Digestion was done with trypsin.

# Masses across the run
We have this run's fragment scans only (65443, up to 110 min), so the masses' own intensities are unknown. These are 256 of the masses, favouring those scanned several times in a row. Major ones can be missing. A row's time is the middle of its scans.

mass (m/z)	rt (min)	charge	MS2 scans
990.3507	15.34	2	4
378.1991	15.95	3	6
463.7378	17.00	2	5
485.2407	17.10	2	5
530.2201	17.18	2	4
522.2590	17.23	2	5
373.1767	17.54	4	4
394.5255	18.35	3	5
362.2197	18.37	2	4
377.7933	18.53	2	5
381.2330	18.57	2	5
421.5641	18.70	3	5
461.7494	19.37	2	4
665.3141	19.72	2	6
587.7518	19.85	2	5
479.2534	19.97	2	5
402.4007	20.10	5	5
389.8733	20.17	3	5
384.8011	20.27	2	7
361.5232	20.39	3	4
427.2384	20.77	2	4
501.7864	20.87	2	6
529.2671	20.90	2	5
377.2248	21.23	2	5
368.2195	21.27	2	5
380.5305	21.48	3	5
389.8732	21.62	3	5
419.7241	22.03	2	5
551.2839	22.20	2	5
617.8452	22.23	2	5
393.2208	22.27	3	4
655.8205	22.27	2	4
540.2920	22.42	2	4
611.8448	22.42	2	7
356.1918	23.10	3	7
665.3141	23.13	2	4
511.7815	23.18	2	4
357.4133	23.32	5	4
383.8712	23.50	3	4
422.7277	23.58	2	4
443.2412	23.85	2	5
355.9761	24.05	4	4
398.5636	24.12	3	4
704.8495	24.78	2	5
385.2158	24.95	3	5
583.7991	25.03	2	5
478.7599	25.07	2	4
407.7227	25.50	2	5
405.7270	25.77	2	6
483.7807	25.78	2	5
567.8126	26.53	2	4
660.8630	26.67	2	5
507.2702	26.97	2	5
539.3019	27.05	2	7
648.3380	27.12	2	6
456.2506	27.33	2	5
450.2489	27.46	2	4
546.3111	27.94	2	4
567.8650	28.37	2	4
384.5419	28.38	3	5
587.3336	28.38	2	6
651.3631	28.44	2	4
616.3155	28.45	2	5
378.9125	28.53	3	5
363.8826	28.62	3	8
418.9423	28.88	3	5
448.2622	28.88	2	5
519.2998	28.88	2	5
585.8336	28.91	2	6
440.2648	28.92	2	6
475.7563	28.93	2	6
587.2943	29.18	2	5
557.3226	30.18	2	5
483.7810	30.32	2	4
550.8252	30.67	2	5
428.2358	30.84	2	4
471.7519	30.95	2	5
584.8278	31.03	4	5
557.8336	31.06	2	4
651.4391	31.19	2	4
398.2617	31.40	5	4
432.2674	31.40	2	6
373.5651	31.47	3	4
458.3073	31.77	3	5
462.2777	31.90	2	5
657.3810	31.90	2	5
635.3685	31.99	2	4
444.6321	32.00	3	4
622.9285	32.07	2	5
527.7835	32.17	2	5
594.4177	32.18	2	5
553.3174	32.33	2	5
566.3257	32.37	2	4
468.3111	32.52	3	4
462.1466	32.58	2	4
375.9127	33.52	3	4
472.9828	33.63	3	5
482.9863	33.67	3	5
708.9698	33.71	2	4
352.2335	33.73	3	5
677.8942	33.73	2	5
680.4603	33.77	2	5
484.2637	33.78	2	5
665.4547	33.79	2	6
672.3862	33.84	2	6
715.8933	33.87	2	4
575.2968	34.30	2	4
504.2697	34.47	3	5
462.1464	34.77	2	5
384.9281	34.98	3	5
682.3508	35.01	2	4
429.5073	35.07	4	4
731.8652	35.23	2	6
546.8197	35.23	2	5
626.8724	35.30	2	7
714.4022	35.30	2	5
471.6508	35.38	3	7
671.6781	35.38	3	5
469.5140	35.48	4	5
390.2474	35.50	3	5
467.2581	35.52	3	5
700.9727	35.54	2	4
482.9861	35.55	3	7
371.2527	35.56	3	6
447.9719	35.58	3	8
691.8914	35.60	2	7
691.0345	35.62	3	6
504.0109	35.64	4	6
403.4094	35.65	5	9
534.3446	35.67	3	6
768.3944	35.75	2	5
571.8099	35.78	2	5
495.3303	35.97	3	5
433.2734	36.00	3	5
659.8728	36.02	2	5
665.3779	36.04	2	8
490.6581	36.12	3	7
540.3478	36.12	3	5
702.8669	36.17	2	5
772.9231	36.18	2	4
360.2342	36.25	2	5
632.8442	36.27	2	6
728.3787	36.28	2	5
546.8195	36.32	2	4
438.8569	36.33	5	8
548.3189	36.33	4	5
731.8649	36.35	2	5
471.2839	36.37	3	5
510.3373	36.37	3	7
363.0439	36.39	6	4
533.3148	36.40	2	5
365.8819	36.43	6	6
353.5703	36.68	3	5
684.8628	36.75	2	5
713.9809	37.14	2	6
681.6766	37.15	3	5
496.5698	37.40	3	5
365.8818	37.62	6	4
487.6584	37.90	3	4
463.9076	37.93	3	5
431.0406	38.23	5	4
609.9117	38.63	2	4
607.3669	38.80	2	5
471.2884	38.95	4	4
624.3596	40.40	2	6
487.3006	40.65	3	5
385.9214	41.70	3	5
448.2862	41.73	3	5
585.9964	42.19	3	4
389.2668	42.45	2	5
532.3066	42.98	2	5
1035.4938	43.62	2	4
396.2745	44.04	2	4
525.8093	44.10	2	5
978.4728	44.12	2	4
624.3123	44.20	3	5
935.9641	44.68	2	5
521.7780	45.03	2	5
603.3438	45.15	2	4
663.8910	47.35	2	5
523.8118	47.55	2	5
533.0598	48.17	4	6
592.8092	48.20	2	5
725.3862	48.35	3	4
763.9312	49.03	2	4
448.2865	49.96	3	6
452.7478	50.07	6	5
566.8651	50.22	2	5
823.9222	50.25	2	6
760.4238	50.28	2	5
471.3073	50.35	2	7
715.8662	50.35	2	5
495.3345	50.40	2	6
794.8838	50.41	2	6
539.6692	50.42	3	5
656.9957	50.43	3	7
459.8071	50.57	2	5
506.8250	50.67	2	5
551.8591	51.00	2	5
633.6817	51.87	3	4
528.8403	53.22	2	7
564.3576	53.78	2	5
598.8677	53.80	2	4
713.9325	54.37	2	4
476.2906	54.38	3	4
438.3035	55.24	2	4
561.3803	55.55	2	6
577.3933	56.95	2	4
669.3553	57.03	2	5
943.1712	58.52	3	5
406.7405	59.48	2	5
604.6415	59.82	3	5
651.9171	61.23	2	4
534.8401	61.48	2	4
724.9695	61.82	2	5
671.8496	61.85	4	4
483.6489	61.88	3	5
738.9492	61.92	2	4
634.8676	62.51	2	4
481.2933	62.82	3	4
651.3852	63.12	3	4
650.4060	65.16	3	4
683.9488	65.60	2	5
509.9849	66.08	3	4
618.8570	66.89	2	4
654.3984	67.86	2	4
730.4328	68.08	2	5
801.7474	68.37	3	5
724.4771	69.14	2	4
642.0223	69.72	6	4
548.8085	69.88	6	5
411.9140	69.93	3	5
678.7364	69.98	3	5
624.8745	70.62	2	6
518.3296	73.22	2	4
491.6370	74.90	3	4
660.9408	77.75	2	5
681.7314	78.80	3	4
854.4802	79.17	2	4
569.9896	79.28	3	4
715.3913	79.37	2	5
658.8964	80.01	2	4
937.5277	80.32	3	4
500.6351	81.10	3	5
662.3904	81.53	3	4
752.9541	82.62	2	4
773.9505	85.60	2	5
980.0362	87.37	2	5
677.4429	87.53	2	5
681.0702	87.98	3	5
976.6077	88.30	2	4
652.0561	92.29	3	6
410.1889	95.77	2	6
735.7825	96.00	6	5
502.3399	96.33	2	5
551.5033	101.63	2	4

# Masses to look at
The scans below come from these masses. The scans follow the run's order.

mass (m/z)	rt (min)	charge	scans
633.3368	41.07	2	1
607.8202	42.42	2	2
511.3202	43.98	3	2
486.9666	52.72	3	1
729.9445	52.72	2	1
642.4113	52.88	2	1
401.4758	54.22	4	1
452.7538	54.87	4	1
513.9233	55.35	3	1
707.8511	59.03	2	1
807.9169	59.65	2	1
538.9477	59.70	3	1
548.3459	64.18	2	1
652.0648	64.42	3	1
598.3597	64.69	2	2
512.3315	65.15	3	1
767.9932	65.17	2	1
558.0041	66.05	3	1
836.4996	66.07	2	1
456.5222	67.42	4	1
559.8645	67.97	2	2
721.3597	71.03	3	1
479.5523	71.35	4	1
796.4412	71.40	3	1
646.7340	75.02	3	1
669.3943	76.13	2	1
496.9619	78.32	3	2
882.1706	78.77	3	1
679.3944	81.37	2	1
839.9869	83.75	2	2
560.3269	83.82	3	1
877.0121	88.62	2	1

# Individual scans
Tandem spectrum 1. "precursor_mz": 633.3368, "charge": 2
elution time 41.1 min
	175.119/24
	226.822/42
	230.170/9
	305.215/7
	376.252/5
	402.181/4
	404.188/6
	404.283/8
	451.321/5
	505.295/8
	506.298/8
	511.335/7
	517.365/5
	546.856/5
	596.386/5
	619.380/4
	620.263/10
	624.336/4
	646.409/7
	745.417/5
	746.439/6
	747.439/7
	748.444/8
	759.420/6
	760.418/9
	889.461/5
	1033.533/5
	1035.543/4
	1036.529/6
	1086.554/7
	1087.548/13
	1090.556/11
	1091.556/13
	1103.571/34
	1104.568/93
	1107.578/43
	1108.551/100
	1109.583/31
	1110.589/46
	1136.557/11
Sequence: (tmtpro)-VLESENDR
Conf.: 0.60
Alternatives: other (prob. 0.40)
Peaks accounted for:
| m/z | ion |
|---|---|
| 175.119 | y1 |
| 305.215 | cleaved tag |
| 404.188 | y3 |
| 404.283 | b1 |
| 517.365 | b2 |
| 620.263 | y5 |
| 624.336 | parent-18^2 |
| 646.409 | b3 |
| 1091.556 | b7 |

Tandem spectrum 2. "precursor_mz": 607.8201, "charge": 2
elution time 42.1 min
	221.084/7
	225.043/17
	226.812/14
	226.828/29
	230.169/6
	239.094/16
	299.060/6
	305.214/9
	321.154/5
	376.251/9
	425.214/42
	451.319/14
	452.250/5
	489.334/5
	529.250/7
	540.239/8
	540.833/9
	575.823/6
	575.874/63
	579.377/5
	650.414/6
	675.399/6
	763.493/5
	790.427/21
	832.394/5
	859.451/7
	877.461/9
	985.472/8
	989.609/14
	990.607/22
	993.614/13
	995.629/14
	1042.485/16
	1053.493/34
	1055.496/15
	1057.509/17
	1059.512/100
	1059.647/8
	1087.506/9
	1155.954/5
Sequence: (tmtpro)-ALGEDSYR
Conf.: 0.98
Alternatives: n/a
Peaks accounted for:
| m/z | ion |
|---|---|
| 305.214 | cleaved tag |
| 321.154 | y2-17 |
| 376.251 | b1 |
| 425.214 | y3 |
| 489.334 | b2 |
| 540.239 | y4 |
| 675.399 | b4 |
| 790.427 | b5 |
| 859.451 | b6-18 |
| 877.461 | b6 |

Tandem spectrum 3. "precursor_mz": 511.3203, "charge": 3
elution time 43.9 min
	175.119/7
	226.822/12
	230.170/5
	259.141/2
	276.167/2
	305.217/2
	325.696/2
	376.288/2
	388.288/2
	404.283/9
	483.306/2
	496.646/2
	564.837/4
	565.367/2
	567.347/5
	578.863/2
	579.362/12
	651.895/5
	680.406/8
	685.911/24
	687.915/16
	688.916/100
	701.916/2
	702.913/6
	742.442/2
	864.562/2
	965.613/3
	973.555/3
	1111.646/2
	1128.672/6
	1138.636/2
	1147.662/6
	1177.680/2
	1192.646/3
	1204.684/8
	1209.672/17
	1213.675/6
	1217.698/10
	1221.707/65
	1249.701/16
Sequence: (tmtpro)-VYTGK(tmtpro)VTR
Conf.: 0.99
Alternatives: n/a
Peaks accounted for:
| m/z | ion |
|---|---|
| 175.119 | y1 |
| 259.141 | y2-17 |
| 276.167 | y2 |
| 305.217 | cleaved tag |
| 376.288 | a1 |
| 404.283 | b1 |
| 483.306 | y6^2 |
| 564.837 | y7^2 |
| 567.347 | b2 |
| 579.362 | b5^2 |
| 864.562 | y5 |
| 965.613 | y6 |
| 1111.646 | y7-17 |
| 1128.672 | y7 |

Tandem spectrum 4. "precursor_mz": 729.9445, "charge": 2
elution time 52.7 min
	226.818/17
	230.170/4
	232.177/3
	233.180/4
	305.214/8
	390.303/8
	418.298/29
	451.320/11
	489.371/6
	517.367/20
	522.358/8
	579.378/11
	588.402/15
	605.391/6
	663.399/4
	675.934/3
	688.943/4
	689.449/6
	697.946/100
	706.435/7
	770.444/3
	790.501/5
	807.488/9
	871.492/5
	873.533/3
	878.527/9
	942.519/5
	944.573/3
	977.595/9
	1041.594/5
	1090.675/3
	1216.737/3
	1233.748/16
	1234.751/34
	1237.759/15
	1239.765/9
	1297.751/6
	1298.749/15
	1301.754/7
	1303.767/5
Sequence: (tmtpro)-LVATTM(ox)AK(tmtpro)
Conf.: 0.99
Alternatives: n/a
Peaks accounted for:
| m/z | ion |
|---|---|
| 305.214 | cleaved tag |
| 390.303 | a1 |
| 418.298 | b1 |
| 451.320 | y1 |
| 489.371 | a2 |
| 517.367 | b2 |
| 522.358 | y2 |
| 588.402 | b3 |
| 605.391 | y3-64 |
| 689.449 | b4 |
| 697.946 | parent-64^2 |
| 770.444 | y4 |
| 790.501 | b5 |
| 807.488 | y5-64 |
| 871.492 | y5 |
| 873.533 | b6-64 |
| 878.527 | y6-64 |
| 942.519 | y6 |
| 944.573 | b7-64 |
| 977.595 | y7-64 |
| 1041.594 | y7 |

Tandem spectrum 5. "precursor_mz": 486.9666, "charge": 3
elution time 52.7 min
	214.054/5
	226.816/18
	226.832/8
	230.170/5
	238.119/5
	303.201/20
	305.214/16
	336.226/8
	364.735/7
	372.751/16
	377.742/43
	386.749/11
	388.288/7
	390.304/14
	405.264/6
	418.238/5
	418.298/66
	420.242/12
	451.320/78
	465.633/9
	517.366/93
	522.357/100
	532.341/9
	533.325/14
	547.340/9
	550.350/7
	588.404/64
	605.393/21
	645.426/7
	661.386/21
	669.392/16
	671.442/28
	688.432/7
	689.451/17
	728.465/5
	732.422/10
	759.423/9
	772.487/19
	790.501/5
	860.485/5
The same neutral mass as scan 4, in a different charge state and at about the same time. Shared peaks include that scan's b1, b2, b3, b4, b5, y1 and y2.
Sequence: (tmtpro)-LVATTM(ox)AK(tmtpro)
Conf.: 0.99
Alternatives: n/a
Peaks accounted for:
| m/z | ion |
|---|---|
| 305.214 | cleaved tag |
| 390.304 | a1 |
| 418.298 | b1 |
| 451.320 | y1 |
| 465.633 | parent-64^3 |
| 517.366 | b2 |
| 522.357 | y2 |
| 588.404 | b3 |
| 605.393 | y3-64 |
| 669.392 | y3 |
| 671.442 | b4-18 |
| 689.451 | b4 |
| 772.487 | b5-18 |
| 790.501 | b5 |

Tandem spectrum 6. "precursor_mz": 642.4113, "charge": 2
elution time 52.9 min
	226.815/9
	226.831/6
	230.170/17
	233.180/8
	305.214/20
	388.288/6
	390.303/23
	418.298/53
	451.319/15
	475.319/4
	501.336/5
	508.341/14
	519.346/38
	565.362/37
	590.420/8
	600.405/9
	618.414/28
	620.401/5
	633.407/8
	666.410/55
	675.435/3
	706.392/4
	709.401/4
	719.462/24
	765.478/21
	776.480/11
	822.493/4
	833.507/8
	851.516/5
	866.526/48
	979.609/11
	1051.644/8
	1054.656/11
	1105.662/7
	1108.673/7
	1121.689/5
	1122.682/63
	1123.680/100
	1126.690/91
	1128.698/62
Sequence: (tmtpro)-LTVTGGK(tmtpro)
Conf.: 0.99
Alternatives: n/a
Peaks accounted for:
| m/z | ion |
|---|---|
| 305.214 | cleaved tag |
| 390.303 | a1 |
| 418.298 | b1 |
| 451.319 | y1 |
| 501.336 | b2-18 |
| 508.341 | y2 |
| 519.346 | b2 |
| 565.362 | y3 |
| 590.420 | a3 |
| 600.405 | b3-18 |
| 618.414 | b3 |
| 633.407 | parent-18^2 |
| 666.410 | y4 |
| 719.462 | b4 |
| 765.478 | y5 |
| 776.480 | b5 |
| 833.507 | b6 |
| 866.526 | y6 |

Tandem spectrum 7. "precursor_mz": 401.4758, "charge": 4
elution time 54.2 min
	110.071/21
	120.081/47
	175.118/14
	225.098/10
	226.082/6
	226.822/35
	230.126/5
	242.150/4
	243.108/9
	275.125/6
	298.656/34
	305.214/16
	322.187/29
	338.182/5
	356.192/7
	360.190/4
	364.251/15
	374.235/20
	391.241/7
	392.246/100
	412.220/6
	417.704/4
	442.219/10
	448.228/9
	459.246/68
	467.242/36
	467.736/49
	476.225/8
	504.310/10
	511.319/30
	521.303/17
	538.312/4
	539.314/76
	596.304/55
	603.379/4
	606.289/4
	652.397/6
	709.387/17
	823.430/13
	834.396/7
Sequence: (tmtpro)-SFIQNIHHFR
Conf.: 0.99
Alternatives: n/a
Peaks accounted for:
| m/z | ion |
|---|---|
| 110.071 | imm H |
| 120.081 | imm F |
| 175.118 | y1 |
| 230.126 | y3^2 |
| 242.150 | internal-IQ |
| 243.108 | internal-QN |
| 275.125 | internal-HH |
| 298.656 | y4^2 |
| 305.214 | cleaved tag |
| 322.187 | y2 |
| 356.192 | internal-IQN |
| 364.251 | a1 |
| 392.246 | b1 |
| 412.220 | y6^2 |
| 442.219 | y3-17 |
| 459.246 | y3 |
| 467.736 | y7-17^2 |
| 511.319 | a2 |
| 521.303 | b2-18 |
| 539.314 | b2 |
| 596.304 | y4 |
| 652.397 | b3 |
| 709.387 | y5 |
| 823.430 | y6 |

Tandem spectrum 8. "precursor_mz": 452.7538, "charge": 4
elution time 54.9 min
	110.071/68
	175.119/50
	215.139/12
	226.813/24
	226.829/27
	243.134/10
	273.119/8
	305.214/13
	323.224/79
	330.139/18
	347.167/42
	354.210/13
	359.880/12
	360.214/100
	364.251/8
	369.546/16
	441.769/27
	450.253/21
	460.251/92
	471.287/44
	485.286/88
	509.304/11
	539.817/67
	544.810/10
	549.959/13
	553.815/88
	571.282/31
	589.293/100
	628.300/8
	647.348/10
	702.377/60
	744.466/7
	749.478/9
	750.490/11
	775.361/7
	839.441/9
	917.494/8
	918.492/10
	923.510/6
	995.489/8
Sequence: no confident match

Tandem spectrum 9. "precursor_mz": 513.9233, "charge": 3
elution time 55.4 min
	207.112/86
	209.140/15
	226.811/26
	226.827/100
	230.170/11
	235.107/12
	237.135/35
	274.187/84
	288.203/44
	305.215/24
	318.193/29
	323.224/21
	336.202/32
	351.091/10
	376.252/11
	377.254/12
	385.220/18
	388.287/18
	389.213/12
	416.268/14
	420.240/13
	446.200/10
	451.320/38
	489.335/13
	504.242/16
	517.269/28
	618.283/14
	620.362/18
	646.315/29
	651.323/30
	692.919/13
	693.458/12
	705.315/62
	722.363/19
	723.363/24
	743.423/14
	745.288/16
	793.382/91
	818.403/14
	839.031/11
Sequence: HVVWEALSNDDVR
Conf.: 0.99
Alternatives: n/a
Peaks accounted for:
| m/z | ion |
|---|---|
| 209.140 | a2 |
| 237.135 | b2 |
| 274.187 | y2 |
| 318.193 | b3-18 |
| 336.202 | b3 |
| 385.220 | internal-VVW |
| 389.213 | y3 |
| 504.242 | y4 |
| 618.283 | y5 |
| 651.323 | b5 |
| 705.315 | y6 |
| 722.363 | b6 |
| 818.403 | y7 |

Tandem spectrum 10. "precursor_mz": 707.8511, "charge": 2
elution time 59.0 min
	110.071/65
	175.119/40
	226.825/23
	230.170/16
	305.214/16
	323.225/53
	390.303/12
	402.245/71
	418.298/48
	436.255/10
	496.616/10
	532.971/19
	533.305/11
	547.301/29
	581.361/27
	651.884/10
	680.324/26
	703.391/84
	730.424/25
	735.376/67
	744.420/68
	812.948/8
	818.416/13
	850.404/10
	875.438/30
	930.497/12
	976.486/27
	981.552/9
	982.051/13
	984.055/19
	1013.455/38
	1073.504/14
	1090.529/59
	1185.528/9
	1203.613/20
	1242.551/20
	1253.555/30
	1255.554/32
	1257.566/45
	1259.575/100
Sequence: (tmtpro)-MEDAFDVQR
Conf.: 0.99
Alternatives: n/a
Peaks accounted for:
| m/z | ion |
|---|---|
| 175.119 | y1 |
| 305.214 | cleaved tag |
| 402.245 | y3 |
| 436.255 | b1 |
| 680.324 | b3 |
| 735.376 | y6 |
| 850.404 | y7 |
| 1013.455 | b6 |

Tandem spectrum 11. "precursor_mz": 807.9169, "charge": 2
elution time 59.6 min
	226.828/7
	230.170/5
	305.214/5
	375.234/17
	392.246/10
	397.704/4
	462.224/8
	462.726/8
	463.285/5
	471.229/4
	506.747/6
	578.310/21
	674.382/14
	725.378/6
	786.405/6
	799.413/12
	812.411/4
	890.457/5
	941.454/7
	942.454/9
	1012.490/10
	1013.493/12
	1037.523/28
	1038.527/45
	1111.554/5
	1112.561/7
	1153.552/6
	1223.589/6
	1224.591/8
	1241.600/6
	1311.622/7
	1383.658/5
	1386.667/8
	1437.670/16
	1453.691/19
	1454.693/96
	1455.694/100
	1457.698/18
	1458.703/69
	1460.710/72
Sequence: (tmtpro)-SADFSEAVQ(deam)TVR
Conf.: 0.99
Alternatives: n/a
Peaks accounted for:
| m/z | ion |
|---|---|
| 305.214 | cleaved tag |
| 375.234 | y3 |
| 392.246 | b1 |
| 463.285 | b2 |
| 578.310 | b3 |
| 674.382 | y6 |
| 725.378 | b4 |
| 786.405 | y7-17 |
| 812.411 | b5 |
| 890.457 | y8 |
| 941.454 | b6 |
| 1012.490 | b7 |
| 1013.493 | b7 isotope |
| 1037.523 | y9 |
| 1111.554 | b8 |
| 1223.589 | y11 |
| 1224.591 | y11 isotope |

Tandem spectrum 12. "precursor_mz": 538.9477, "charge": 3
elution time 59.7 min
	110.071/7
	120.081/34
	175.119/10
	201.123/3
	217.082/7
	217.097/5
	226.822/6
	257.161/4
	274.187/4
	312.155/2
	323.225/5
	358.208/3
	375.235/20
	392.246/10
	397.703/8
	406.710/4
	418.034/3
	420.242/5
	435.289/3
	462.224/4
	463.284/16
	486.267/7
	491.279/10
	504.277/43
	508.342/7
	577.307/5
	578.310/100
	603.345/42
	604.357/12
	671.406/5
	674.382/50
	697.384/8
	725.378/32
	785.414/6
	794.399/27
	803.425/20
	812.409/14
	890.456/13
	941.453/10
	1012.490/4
The same neutral mass as scan 11, at another charge and at about the same time. The peaks in common include that scan's b3, b4, b5, b6, b7, y3, y6 and y8.
Sequence: (tmtpro)-SADFSEAVQ(deam)TVR
Conf.: 0.99
Alternatives: n/a
Peaks accounted for:
| m/z | ion |
|---|---|
| 120.081 | imm F |
| 175.119 | y1 |
| 201.123 | internal-TV |
| 217.082 | internal-SE |
| 257.161 | y2-17 |
| 274.187 | y2 |
| 358.208 | y3-17 |
| 375.235 | y3 |
| 392.246 | b1 |
| 435.289 | a2 |
| 463.284 | b2 |
| 486.267 | y4-18 |
| 504.277 | y4 |
| 578.310 | b3 |
| 603.345 | y5 |
| 674.382 | y6 |
| 697.384 | a4 |
| 725.378 | b4 |
| 785.414 | y7-18 |
| 794.399 | b5-18 |
| 803.425 | y7 |
| 812.409 | b5 |
| 890.456 | y8 |
| 941.453 | b6 |
| 1012.490 | b7 |

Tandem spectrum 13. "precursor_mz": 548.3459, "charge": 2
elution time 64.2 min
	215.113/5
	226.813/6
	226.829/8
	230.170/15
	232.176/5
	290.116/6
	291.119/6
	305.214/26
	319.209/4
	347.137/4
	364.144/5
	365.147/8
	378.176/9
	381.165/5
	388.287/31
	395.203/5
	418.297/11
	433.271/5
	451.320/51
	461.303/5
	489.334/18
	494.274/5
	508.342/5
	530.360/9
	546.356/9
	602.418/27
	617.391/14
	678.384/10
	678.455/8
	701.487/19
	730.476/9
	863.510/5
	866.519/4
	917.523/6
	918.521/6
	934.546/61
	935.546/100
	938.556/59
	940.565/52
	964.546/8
Sequence: (tmtpro)-LAIVYGR
Conf.: 0.98
Alternatives: n/a
Peaks accounted for:
| m/z | ion |
|---|---|
| 215.113 | y2-17 |
| 305.214 | cleaved tag |
| 378.176 | y3-17 |
| 395.203 | y3 |
| 418.297 | b1 |
| 489.334 | b2 |
| 494.274 | y4 |
| 602.418 | b3 |
| 701.487 | b4 |

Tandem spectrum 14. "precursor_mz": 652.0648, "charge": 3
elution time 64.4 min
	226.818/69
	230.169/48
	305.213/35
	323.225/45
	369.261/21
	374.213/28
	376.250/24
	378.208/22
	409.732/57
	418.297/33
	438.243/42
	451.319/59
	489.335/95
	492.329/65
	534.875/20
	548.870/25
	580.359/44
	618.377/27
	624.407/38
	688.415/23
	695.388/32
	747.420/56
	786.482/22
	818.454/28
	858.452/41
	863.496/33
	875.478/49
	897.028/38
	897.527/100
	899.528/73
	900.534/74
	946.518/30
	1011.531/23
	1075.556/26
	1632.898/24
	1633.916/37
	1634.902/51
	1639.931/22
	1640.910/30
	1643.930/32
Sequence: (tmtpro)-K(tmtpro)VFIYDEK(tmtpro)
Conf.: 0.99
Alternatives: n/a
Peaks accounted for:
| m/z | ion |
|---|---|
| 305.213 | cleaved tag |
| 369.261 | b1^2 |
| 451.319 | y1 |
| 492.329 | b3^2 |
| 548.870 | b4^2 |
| 580.359 | y2 |
| 695.388 | y3 |
| 858.452 | y4 |

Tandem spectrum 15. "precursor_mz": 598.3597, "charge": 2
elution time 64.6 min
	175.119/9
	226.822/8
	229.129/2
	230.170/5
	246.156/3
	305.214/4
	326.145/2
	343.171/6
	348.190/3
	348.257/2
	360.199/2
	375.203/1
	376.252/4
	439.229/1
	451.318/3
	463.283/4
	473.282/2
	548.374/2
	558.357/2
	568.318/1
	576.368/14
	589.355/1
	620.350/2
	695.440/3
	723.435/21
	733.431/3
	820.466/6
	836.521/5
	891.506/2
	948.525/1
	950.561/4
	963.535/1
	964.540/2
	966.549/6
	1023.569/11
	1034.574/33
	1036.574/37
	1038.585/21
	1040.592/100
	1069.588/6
Sequence: (tmtpro)-ASLFINAR
Conf.: 0.99
Alternatives: n/a
Peaks accounted for:
| m/z | ion |
|---|---|
| 175.119 | y1 |
| 229.129 | y2-17 |
| 246.156 | y2 |
| 305.214 | cleaved tag |
| 343.171 | y3-17 |
| 348.190 | internal-SLF |
| 348.257 | a1 |
| 360.199 | y3 |
| 375.203 | internal-FIN |
| 376.252 | b1 |
| 463.283 | b2 |
| 473.282 | y4 |
| 548.374 | a3 |
| 558.357 | b3-18 |
| 576.368 | b3 |
| 589.355 | parent-18^2 |
| 620.350 | y5 |
| 695.440 | a4 |
| 723.435 | b4 |
| 733.431 | y6 |
| 820.466 | y7 |
| 836.521 | b5 |
| 950.561 | b6 |

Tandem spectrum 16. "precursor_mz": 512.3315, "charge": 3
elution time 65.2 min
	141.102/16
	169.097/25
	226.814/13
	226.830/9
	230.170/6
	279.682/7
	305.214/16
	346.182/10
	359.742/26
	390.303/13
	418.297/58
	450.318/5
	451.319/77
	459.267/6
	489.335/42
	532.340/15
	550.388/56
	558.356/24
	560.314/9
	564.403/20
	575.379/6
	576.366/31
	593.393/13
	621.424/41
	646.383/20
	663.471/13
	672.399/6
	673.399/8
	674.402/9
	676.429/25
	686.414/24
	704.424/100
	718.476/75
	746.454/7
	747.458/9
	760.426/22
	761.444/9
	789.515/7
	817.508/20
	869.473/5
Sequence: (tmtpro)-IASQIPAVK(tmtpro)
Conf.: 0.99
Alternatives: n/a
Peaks accounted for:
| m/z | ion |
|---|---|
| 141.102 | internal-PA-28 |
| 169.097 | internal-PA |
| 305.214 | cleaved tag |
| 359.742 | y4^2 |
| 390.303 | a1 |
| 418.297 | b1 |
| 451.319 | y1 |
| 489.335 | b2 |
| 550.388 | y2 |
| 558.356 | b3-18 |
| 576.366 | b3 |
| 621.424 | y3 |
| 676.429 | a4 |
| 686.414 | b4-18 |
| 704.424 | b4 |
| 718.476 | y4 |
| 789.515 | a5 |
| 817.508 | b5 |

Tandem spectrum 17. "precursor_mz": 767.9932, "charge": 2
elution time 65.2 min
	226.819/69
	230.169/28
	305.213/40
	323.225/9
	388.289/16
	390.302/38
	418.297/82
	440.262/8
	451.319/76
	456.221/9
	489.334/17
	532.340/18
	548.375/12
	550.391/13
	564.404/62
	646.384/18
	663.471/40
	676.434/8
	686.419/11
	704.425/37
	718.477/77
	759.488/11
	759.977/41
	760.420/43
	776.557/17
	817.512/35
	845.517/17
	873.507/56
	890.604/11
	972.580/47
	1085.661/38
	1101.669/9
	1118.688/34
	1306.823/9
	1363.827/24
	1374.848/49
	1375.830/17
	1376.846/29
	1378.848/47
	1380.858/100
Same neutral mass as scan 16, at another charge and at about the same time. Recurring here: that scan's b1, b2, b4, b5, y1, y2 and y4.
Sequence: (tmtpro)-IASQIPAVK(tmtpro)
Conf.: 0.99
Alternatives: n/a
Peaks accounted for:
| m/z | ion |
|---|---|
| 305.213 | cleaved tag |
| 390.302 | a1 |
| 418.297 | b1 |
| 451.319 | y1 |
| 489.334 | b2 |
| 548.375 | a3 |
| 550.391 | y2 |
| 676.434 | a4 |
| 686.419 | b4-18 |
| 704.425 | b4 |
| 718.477 | y4 |
| 759.488 | parent-17^2 |
| 817.512 | b5 |

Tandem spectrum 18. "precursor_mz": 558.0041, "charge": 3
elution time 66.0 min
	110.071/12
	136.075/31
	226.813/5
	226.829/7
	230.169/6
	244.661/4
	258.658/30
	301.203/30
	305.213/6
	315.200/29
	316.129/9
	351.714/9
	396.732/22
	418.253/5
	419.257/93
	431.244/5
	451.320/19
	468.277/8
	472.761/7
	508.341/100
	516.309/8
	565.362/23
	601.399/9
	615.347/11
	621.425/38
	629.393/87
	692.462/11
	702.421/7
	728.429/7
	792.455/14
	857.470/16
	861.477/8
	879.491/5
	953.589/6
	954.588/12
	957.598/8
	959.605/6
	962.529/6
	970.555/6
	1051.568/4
Sequence: (tmtpro)-NPLYSTAIGK(tmtpro)
Conf.: 0.99
Alternatives: n/a
Peaks accounted for:
| m/z | ion |
|---|---|
| 136.075 | imm Y |
| 305.213 | cleaved tag |
| 419.257 | b1 |
| 451.320 | y1 |
| 508.341 | y2 |
| 516.309 | b2 |
| 601.399 | a3 |
| 621.425 | y3 |
| 629.393 | b3 |
| 692.462 | y4 |
| 792.455 | b4 |
| 861.477 | b5-18 |
| 879.491 | b5 |
| 962.529 | b6-18 |
| 1051.568 | b7 |

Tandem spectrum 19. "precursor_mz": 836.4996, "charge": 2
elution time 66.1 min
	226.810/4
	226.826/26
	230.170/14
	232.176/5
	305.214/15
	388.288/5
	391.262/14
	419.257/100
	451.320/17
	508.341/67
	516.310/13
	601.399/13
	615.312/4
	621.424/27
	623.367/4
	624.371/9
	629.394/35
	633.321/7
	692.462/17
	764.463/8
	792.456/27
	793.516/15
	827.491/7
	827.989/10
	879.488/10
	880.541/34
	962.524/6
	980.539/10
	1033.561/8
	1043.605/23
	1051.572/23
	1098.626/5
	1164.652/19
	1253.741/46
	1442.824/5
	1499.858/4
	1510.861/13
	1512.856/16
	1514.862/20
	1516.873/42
Same neutral mass as scan 18, in a different charge state and at about the same time. Recurring here: scan 18's b3, b4, b5, b7, y1, y2, y3 and y4.
Sequence: (tmtpro)-NPLYSTAIGK(tmtpro)
Conf.: 0.99
Alternatives: n/a
Peaks accounted for:
| m/z | ion |
|---|---|
| 305.214 | cleaved tag |
| 391.262 | a1 |
| 419.257 | b1 |
| 451.320 | y1 |
| 508.341 | y2 |
| 516.310 | b2 |
| 601.399 | a3 |
| 621.424 | y3 |
| 629.394 | b3 |
| 633.321 | internal-PLYSTA |
| 692.462 | y4 |
| 764.463 | a4 |
| 792.456 | b4 |
| 793.516 | y5 |
| 827.491 | parent-18^2 |
| 827.989 | parent-17^2 |
| 879.488 | b5 |
| 880.541 | y6 |
| 962.524 | b6-18 |
| 980.539 | b6 |
| 1033.561 | b7-18 |
| 1043.605 | y7 |
| 1051.572 | b7 |
| 1164.652 | b8 |
| 1253.741 | y9 |

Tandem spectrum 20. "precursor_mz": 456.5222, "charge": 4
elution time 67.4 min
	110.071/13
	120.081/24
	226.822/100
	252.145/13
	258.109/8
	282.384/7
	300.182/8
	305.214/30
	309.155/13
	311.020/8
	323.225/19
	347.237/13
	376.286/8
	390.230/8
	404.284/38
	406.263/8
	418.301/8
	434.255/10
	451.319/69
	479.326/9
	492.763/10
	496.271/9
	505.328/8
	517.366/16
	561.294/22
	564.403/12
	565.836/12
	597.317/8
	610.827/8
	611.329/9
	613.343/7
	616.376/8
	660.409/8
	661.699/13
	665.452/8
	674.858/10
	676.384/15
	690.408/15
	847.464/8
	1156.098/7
Sequence: unknown

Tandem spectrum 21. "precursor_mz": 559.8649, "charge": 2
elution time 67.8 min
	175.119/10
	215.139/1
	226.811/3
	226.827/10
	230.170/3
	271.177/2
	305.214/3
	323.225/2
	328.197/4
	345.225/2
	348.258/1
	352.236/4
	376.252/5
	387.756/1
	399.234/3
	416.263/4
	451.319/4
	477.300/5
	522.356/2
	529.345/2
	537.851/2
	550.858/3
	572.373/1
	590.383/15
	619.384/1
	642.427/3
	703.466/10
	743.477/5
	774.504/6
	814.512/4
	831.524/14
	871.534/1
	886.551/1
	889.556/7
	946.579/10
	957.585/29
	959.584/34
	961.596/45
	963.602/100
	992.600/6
Sequence: (tmtpro)-ATLLAGIR
Conf.: 0.99
Alternatives: n/a
Peaks accounted for:
| m/z | ion |
|---|---|
| 175.119 | y1 |
| 271.177 | y2-17 |
| 305.214 | cleaved tag |
| 328.197 | y3-17 |
| 345.225 | y3 |
| 348.258 | a1 |
| 376.252 | b1 |
| 399.234 | y4-17 |
| 416.263 | y4 |
| 477.300 | b2 |
| 529.345 | y5 |
| 550.858 | parent-18^2 |
| 572.373 | b3-18 |
| 590.383 | b3 |
| 642.427 | y6 |
| 703.466 | b4 |
| 743.477 | y7 |
| 774.504 | b5 |
| 831.524 | b6 |

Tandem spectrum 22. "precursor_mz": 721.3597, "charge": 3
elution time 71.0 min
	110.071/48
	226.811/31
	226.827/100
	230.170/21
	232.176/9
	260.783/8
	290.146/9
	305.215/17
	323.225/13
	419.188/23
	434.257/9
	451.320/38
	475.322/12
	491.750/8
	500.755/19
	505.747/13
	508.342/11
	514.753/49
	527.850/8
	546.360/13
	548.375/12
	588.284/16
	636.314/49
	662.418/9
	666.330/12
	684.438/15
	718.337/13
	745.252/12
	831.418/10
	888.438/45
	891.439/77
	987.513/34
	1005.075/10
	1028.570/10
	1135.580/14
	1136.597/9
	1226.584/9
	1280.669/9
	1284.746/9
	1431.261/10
Sequence: (tmtpro)-GLADDDHFVGLAIDEDR
Conf.: 0.99
Alternatives: n/a
Peaks accounted for:
| m/z | ion |
|---|---|
| 110.071 | imm H |
| 290.146 | y2 |
| 305.215 | cleaved tag |
| 419.188 | y3 |
| 475.322 | b2 |
| 505.747 | b7-18^2 |
| 514.753 | b7^2 |
| 546.360 | b3 |
| 588.284 | b8^2 |
| 636.314 | y11^2 |
| 666.330 | b10^2 |
| 718.337 | y6 |
| 831.418 | y7 |
| 888.438 | y8 |
| 891.439 | b6 |
| 987.513 | y9 |

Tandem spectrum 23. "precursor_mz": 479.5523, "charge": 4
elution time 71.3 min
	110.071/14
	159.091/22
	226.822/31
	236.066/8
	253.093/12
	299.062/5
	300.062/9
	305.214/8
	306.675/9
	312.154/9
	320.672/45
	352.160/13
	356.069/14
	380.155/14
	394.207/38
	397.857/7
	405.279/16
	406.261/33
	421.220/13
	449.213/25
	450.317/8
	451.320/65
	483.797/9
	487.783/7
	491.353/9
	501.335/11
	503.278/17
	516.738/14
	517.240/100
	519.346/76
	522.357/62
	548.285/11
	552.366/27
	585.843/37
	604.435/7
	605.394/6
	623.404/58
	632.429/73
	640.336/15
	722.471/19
Sequence: (tmtpro)-TILLPVDHVATK(tmtpro)
Conf.: 0.99
Alternatives: n/a
Peaks accounted for:
| m/z | ion |
|---|---|
| 110.071 | imm H |
| 253.093 | internal-DH |
| 305.214 | cleaved tag |
| 312.154 | internal-PVD |
| 352.160 | internal-VDH |
| 406.261 | b1 |
| 449.213 | internal-PVDH |
| 451.320 | y1 |
| 487.783 | y6^2 |
| 491.353 | a2 |
| 501.335 | b2-18 |
| 519.346 | b2 |
| 548.285 | internal-PVDHV |
| 552.366 | y2 |
| 585.843 | y8^2 |
| 604.435 | a3 |
| 605.394 | y3-18 |
| 623.404 | y3 |
| 632.429 | b3 |
| 722.471 | y4 |

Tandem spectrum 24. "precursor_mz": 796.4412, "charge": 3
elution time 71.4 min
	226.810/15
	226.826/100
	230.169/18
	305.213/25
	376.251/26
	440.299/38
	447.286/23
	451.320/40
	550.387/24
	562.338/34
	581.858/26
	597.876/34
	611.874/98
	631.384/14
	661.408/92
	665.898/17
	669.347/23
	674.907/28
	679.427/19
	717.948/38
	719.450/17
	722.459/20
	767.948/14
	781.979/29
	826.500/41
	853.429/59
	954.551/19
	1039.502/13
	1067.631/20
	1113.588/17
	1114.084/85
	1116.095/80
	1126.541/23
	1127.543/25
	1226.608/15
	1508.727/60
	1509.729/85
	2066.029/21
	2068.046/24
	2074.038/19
Sequence: (tmtpro)-AAK(tmtpro)PGEVSWPSPWGPGR
Conf.: 0.99
Alternatives: n/a
Peaks accounted for:
| m/z | ion |
|---|---|
| 305.213 | cleaved tag |
| 376.251 | b1 |
| 440.299 | b3^2 |
| 447.286 | b2 |
| 581.858 | b6^2 |
| 665.898 | b8-18^2 |
| 669.347 | y6 |
| 674.907 | b8^2 |
| 767.948 | b9^2 |
| 853.429 | y8 |
| 1039.502 | y9 |
| 1126.541 | y10 |
| 1127.543 | y10 isotope |
| 1508.727 | y14 |
| 1509.729 | y14 isotope |

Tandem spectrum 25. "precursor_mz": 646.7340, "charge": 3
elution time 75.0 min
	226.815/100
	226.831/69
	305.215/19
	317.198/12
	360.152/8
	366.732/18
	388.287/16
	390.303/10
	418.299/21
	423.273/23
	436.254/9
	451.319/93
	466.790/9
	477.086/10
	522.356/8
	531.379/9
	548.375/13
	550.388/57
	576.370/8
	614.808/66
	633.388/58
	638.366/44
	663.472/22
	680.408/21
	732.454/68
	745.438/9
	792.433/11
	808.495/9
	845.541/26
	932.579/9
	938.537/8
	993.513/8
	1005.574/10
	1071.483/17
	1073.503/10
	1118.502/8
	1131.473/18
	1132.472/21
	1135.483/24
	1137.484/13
Sequence: (tmtpro)-SIQVISSANALVK(tmtpro)
Conf.: 0.99
Alternatives: n/a
Peaks accounted for:
| m/z | ion |
|---|---|
| 305.215 | cleaved tag |
| 360.152 | internal-SSAN |
| 451.319 | y1 |
| 550.388 | y2 |
| 633.388 | b3 |
| 663.472 | y3 |
| 732.454 | b4 |
| 845.541 | b5 |
| 932.579 | b6 |

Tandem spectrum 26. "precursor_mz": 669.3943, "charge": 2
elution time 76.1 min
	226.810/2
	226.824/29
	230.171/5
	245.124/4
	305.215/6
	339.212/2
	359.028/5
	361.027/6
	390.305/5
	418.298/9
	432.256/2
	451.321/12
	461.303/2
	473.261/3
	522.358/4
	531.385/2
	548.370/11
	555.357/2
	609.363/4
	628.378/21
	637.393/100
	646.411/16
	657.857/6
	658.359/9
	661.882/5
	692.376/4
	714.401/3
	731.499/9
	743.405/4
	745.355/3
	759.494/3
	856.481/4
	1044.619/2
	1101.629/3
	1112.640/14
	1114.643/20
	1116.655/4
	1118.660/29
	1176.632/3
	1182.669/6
Sequence: (tmtpro)-ILDIM(ox)GLSR
Conf.: 0.90
Alternatives: n/a
Peaks accounted for:
| m/z | ion |
|---|---|
| 245.124 | y2-17 |
| 305.215 | cleaved tag |
| 390.305 | a1 |
| 418.298 | b1 |
| 432.256 | y4 |
| 531.385 | b2 |
| 628.378 | y6-64 |
| 637.393 | parent-64^2 |
| 646.411 | b3 |
| 692.376 | y6 |
| 731.499 | a4 |
| 743.405 | y7-64 |
| 759.494 | b4 |

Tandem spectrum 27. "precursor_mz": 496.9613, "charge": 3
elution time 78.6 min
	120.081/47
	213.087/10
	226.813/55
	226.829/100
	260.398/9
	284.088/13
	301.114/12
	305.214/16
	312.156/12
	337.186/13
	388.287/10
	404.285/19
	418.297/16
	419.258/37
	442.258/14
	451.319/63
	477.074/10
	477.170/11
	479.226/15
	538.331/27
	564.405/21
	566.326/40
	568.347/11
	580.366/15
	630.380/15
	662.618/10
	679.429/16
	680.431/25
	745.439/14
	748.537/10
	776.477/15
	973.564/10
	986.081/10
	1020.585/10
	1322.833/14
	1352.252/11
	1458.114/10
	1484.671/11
Sequence: (tmtpro)-NFFPDIK(tmtpro)
Conf.: 0.99
Alternatives: n/a
Peaks accounted for:
| m/z | ion |
|---|---|
| 120.081 | imm F |
| 305.214 | cleaved tag |
| 419.258 | b1 |
| 451.319 | y1 |
| 538.331 | a2 |
| 564.405 | y2 |
| 566.326 | b2 |
| 679.429 | y3 |
| 776.477 | y4 |

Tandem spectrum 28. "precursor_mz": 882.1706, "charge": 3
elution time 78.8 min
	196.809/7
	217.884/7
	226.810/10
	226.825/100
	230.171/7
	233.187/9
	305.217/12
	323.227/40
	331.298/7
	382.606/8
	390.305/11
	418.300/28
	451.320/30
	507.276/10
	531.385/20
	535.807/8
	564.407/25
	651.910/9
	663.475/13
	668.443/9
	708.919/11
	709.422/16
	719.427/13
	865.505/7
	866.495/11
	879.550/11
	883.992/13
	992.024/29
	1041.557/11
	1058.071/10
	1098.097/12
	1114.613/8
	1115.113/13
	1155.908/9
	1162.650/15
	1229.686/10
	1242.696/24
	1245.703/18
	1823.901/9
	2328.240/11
Sequence: no peptide assigned

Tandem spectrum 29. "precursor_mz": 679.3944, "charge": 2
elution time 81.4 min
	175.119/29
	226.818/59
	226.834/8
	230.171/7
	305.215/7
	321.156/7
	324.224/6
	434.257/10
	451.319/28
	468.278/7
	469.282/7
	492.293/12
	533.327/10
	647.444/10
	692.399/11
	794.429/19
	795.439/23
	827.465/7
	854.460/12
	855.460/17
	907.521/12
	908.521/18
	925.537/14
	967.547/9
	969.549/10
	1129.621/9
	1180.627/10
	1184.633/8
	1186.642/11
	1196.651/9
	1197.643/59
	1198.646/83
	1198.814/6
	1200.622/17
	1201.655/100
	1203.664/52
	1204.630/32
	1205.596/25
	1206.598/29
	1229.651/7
Sequence: (tmtpro)-EVFNLIYR
Conf.: 0.90
Alternatives: n/a
Peaks accounted for:
| m/z | ion |
|---|---|
| 175.119 | y1 |
| 305.215 | cleaved tag |
| 321.156 | y2-17 |
| 434.257 | b1 |
| 533.327 | b2 |
| 794.429 | b4 |
| 907.521 | b5 |

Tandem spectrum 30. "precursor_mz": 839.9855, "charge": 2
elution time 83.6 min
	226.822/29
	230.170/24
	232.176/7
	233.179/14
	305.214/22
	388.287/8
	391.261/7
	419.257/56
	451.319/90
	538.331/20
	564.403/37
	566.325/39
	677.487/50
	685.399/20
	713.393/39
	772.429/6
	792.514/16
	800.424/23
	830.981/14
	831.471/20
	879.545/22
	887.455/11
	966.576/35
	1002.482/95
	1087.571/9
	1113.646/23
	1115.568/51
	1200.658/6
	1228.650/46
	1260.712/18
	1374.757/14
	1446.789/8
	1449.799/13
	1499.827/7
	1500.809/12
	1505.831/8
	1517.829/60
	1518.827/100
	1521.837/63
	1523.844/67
Sequence: (tmtpro)-NFFSSDLLK(tmtpro)
Conf.: 0.99
Alternatives: n/a
Peaks accounted for:
| m/z | ion |
|---|---|
| 305.214 | cleaved tag |
| 391.261 | a1 |
| 419.257 | b1 |
| 451.319 | y1 |
| 538.331 | a2 |
| 564.403 | y2 |
| 566.325 | b2 |
| 677.487 | y3 |
| 685.399 | a3 |
| 713.393 | b3 |
| 772.429 | a4 |
| 792.514 | y4 |
| 800.424 | b4 |
| 830.981 | parent-18^2 |
| 831.471 | parent-17^2 |
| 879.545 | y5 |
| 887.455 | b5 |
| 966.576 | y6 |
| 1002.482 | b6 |
| 1087.571 | a7 |
| 1113.646 | y7 |
| 1115.568 | b7 |
| 1200.658 | a8 |
| 1228.650 | b8 |
| 1260.712 | y8 |

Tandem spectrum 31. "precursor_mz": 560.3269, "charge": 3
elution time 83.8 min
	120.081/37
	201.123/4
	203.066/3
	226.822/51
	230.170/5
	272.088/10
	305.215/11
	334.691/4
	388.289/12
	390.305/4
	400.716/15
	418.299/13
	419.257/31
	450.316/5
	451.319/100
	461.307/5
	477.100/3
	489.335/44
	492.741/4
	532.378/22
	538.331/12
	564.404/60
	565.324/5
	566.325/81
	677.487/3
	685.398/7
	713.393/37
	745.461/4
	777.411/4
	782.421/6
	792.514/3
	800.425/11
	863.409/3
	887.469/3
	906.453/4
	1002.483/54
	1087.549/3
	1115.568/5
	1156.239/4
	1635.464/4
Same neutral mass as scan 30, at another charge and at about the same time. The peaks in common include that scan's b3, b4, b6, b7, y1, y2, y3 and y4.
Sequence: (tmtpro)-NFFSSDLLK(tmtpro)
Conf.: 0.99
Alternatives: n/a
Peaks accounted for:
| m/z | ion |
|---|---|
| 120.081 | imm F |
| 203.066 | internal-SD |
| 305.215 | cleaved tag |
| 419.257 | b1 |
| 451.319 | y1 |
| 538.331 | a2 |
| 564.404 | y2 |
| 566.325 | b2 |
| 677.487 | y3 |
| 685.398 | a3 |
| 713.393 | b3 |
| 782.421 | b4-18 |
| 792.514 | y4 |
| 800.425 | b4 |
| 1002.483 | b6 |
| 1115.568 | b7 |

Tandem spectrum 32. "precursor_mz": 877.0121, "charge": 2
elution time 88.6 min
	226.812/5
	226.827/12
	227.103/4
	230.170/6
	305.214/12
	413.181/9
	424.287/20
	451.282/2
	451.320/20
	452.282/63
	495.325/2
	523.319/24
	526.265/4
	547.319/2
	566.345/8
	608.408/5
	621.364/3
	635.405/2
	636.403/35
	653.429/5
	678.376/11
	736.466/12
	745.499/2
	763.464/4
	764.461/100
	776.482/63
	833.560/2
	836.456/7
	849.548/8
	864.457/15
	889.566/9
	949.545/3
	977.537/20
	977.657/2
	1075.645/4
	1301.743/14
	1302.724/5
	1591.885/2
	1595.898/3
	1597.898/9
Sequence: (tmtpro)-FPEWLPLDK(tmtpro)
Conf.: 0.99
Alternatives: n/a
Peaks accounted for:
| m/z | ion |
|---|---|
| 227.103 | internal-PE |
| 305.214 | cleaved tag |
| 413.181 | internal-PEW |
| 424.287 | a1 |
| 451.320 | y1 |
| 452.282 | b1 |
| 526.265 | internal-PEWL |
| 566.345 | y2 |
| 678.376 | b3 |
| 776.482 | y4 |
| 836.456 | a4 |
| 864.457 | b4 |
| 889.566 | y5 |
| 949.545 | a5 |
| 977.537 | b5 |
| 1075.645 | y6 |
| 1301.743 | y8 |

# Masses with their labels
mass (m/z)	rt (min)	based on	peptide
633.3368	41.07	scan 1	(tmtpro)-VLESENDR (uncertain)
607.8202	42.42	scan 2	(tmtpro)-ALGEDSYR
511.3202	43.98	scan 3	(tmtpro)-VYTGK(tmtpro)VTR
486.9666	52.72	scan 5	(tmtpro)-LVATTM(ox)AK(tmtpro)
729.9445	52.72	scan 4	(tmtpro)-LVATTM(ox)AK(tmtpro)
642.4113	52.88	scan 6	(tmtpro)-LTVTGGK(tmtpro)
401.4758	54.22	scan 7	(tmtpro)-SFIQNIHHFR
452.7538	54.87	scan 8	unassigned
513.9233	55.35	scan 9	HVVWEALSNDDVR
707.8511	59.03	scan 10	(tmtpro)-MEDAFDVQR
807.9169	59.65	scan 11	(tmtpro)-SADFSEAVQ(deam)TVR
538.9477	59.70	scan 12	(tmtpro)-SADFSEAVQ(deam)TVR
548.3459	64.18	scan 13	(tmtpro)-LAIVYGR
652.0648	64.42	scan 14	(tmtpro)-K(tmtpro)VFIYDEK(tmtpro)
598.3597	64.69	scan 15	(tmtpro)-ASLFINAR
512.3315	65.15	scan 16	(tmtpro)-IASQIPAVK(tmtpro)
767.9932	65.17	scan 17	(tmtpro)-IASQIPAVK(tmtpro)
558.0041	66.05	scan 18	(tmtpro)-NPLYSTAIGK(tmtpro)
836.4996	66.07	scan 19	(tmtpro)-NPLYSTAIGK(tmtpro)
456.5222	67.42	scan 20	unassigned
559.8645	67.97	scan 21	(tmtpro)-ATLLAGIR
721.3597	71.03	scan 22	(tmtpro)-GLADDDHFVGLAIDEDR
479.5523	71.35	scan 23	(tmtpro)-TILLPVDHVATK(tmtpro)
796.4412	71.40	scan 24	(tmtpro)-AAK(tmtpro)PGEVSWPSPWGPGR
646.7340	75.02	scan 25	(tmtpro)-SIQVISSANALVK(tmtpro)
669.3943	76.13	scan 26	(tmtpro)-ILDIM(ox)GLSR
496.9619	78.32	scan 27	(tmtpro)-NFFPDIK(tmtpro)
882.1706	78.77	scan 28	unassigned
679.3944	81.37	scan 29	(tmtpro)-EVFNLIYR
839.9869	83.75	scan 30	(tmtpro)-NFFSSDLLK(tmtpro)
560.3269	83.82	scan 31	(tmtpro)-NFFSSDLLK(tmtpro)
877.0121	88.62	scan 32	(tmtpro)-FPEWLPLDK(tmtpro)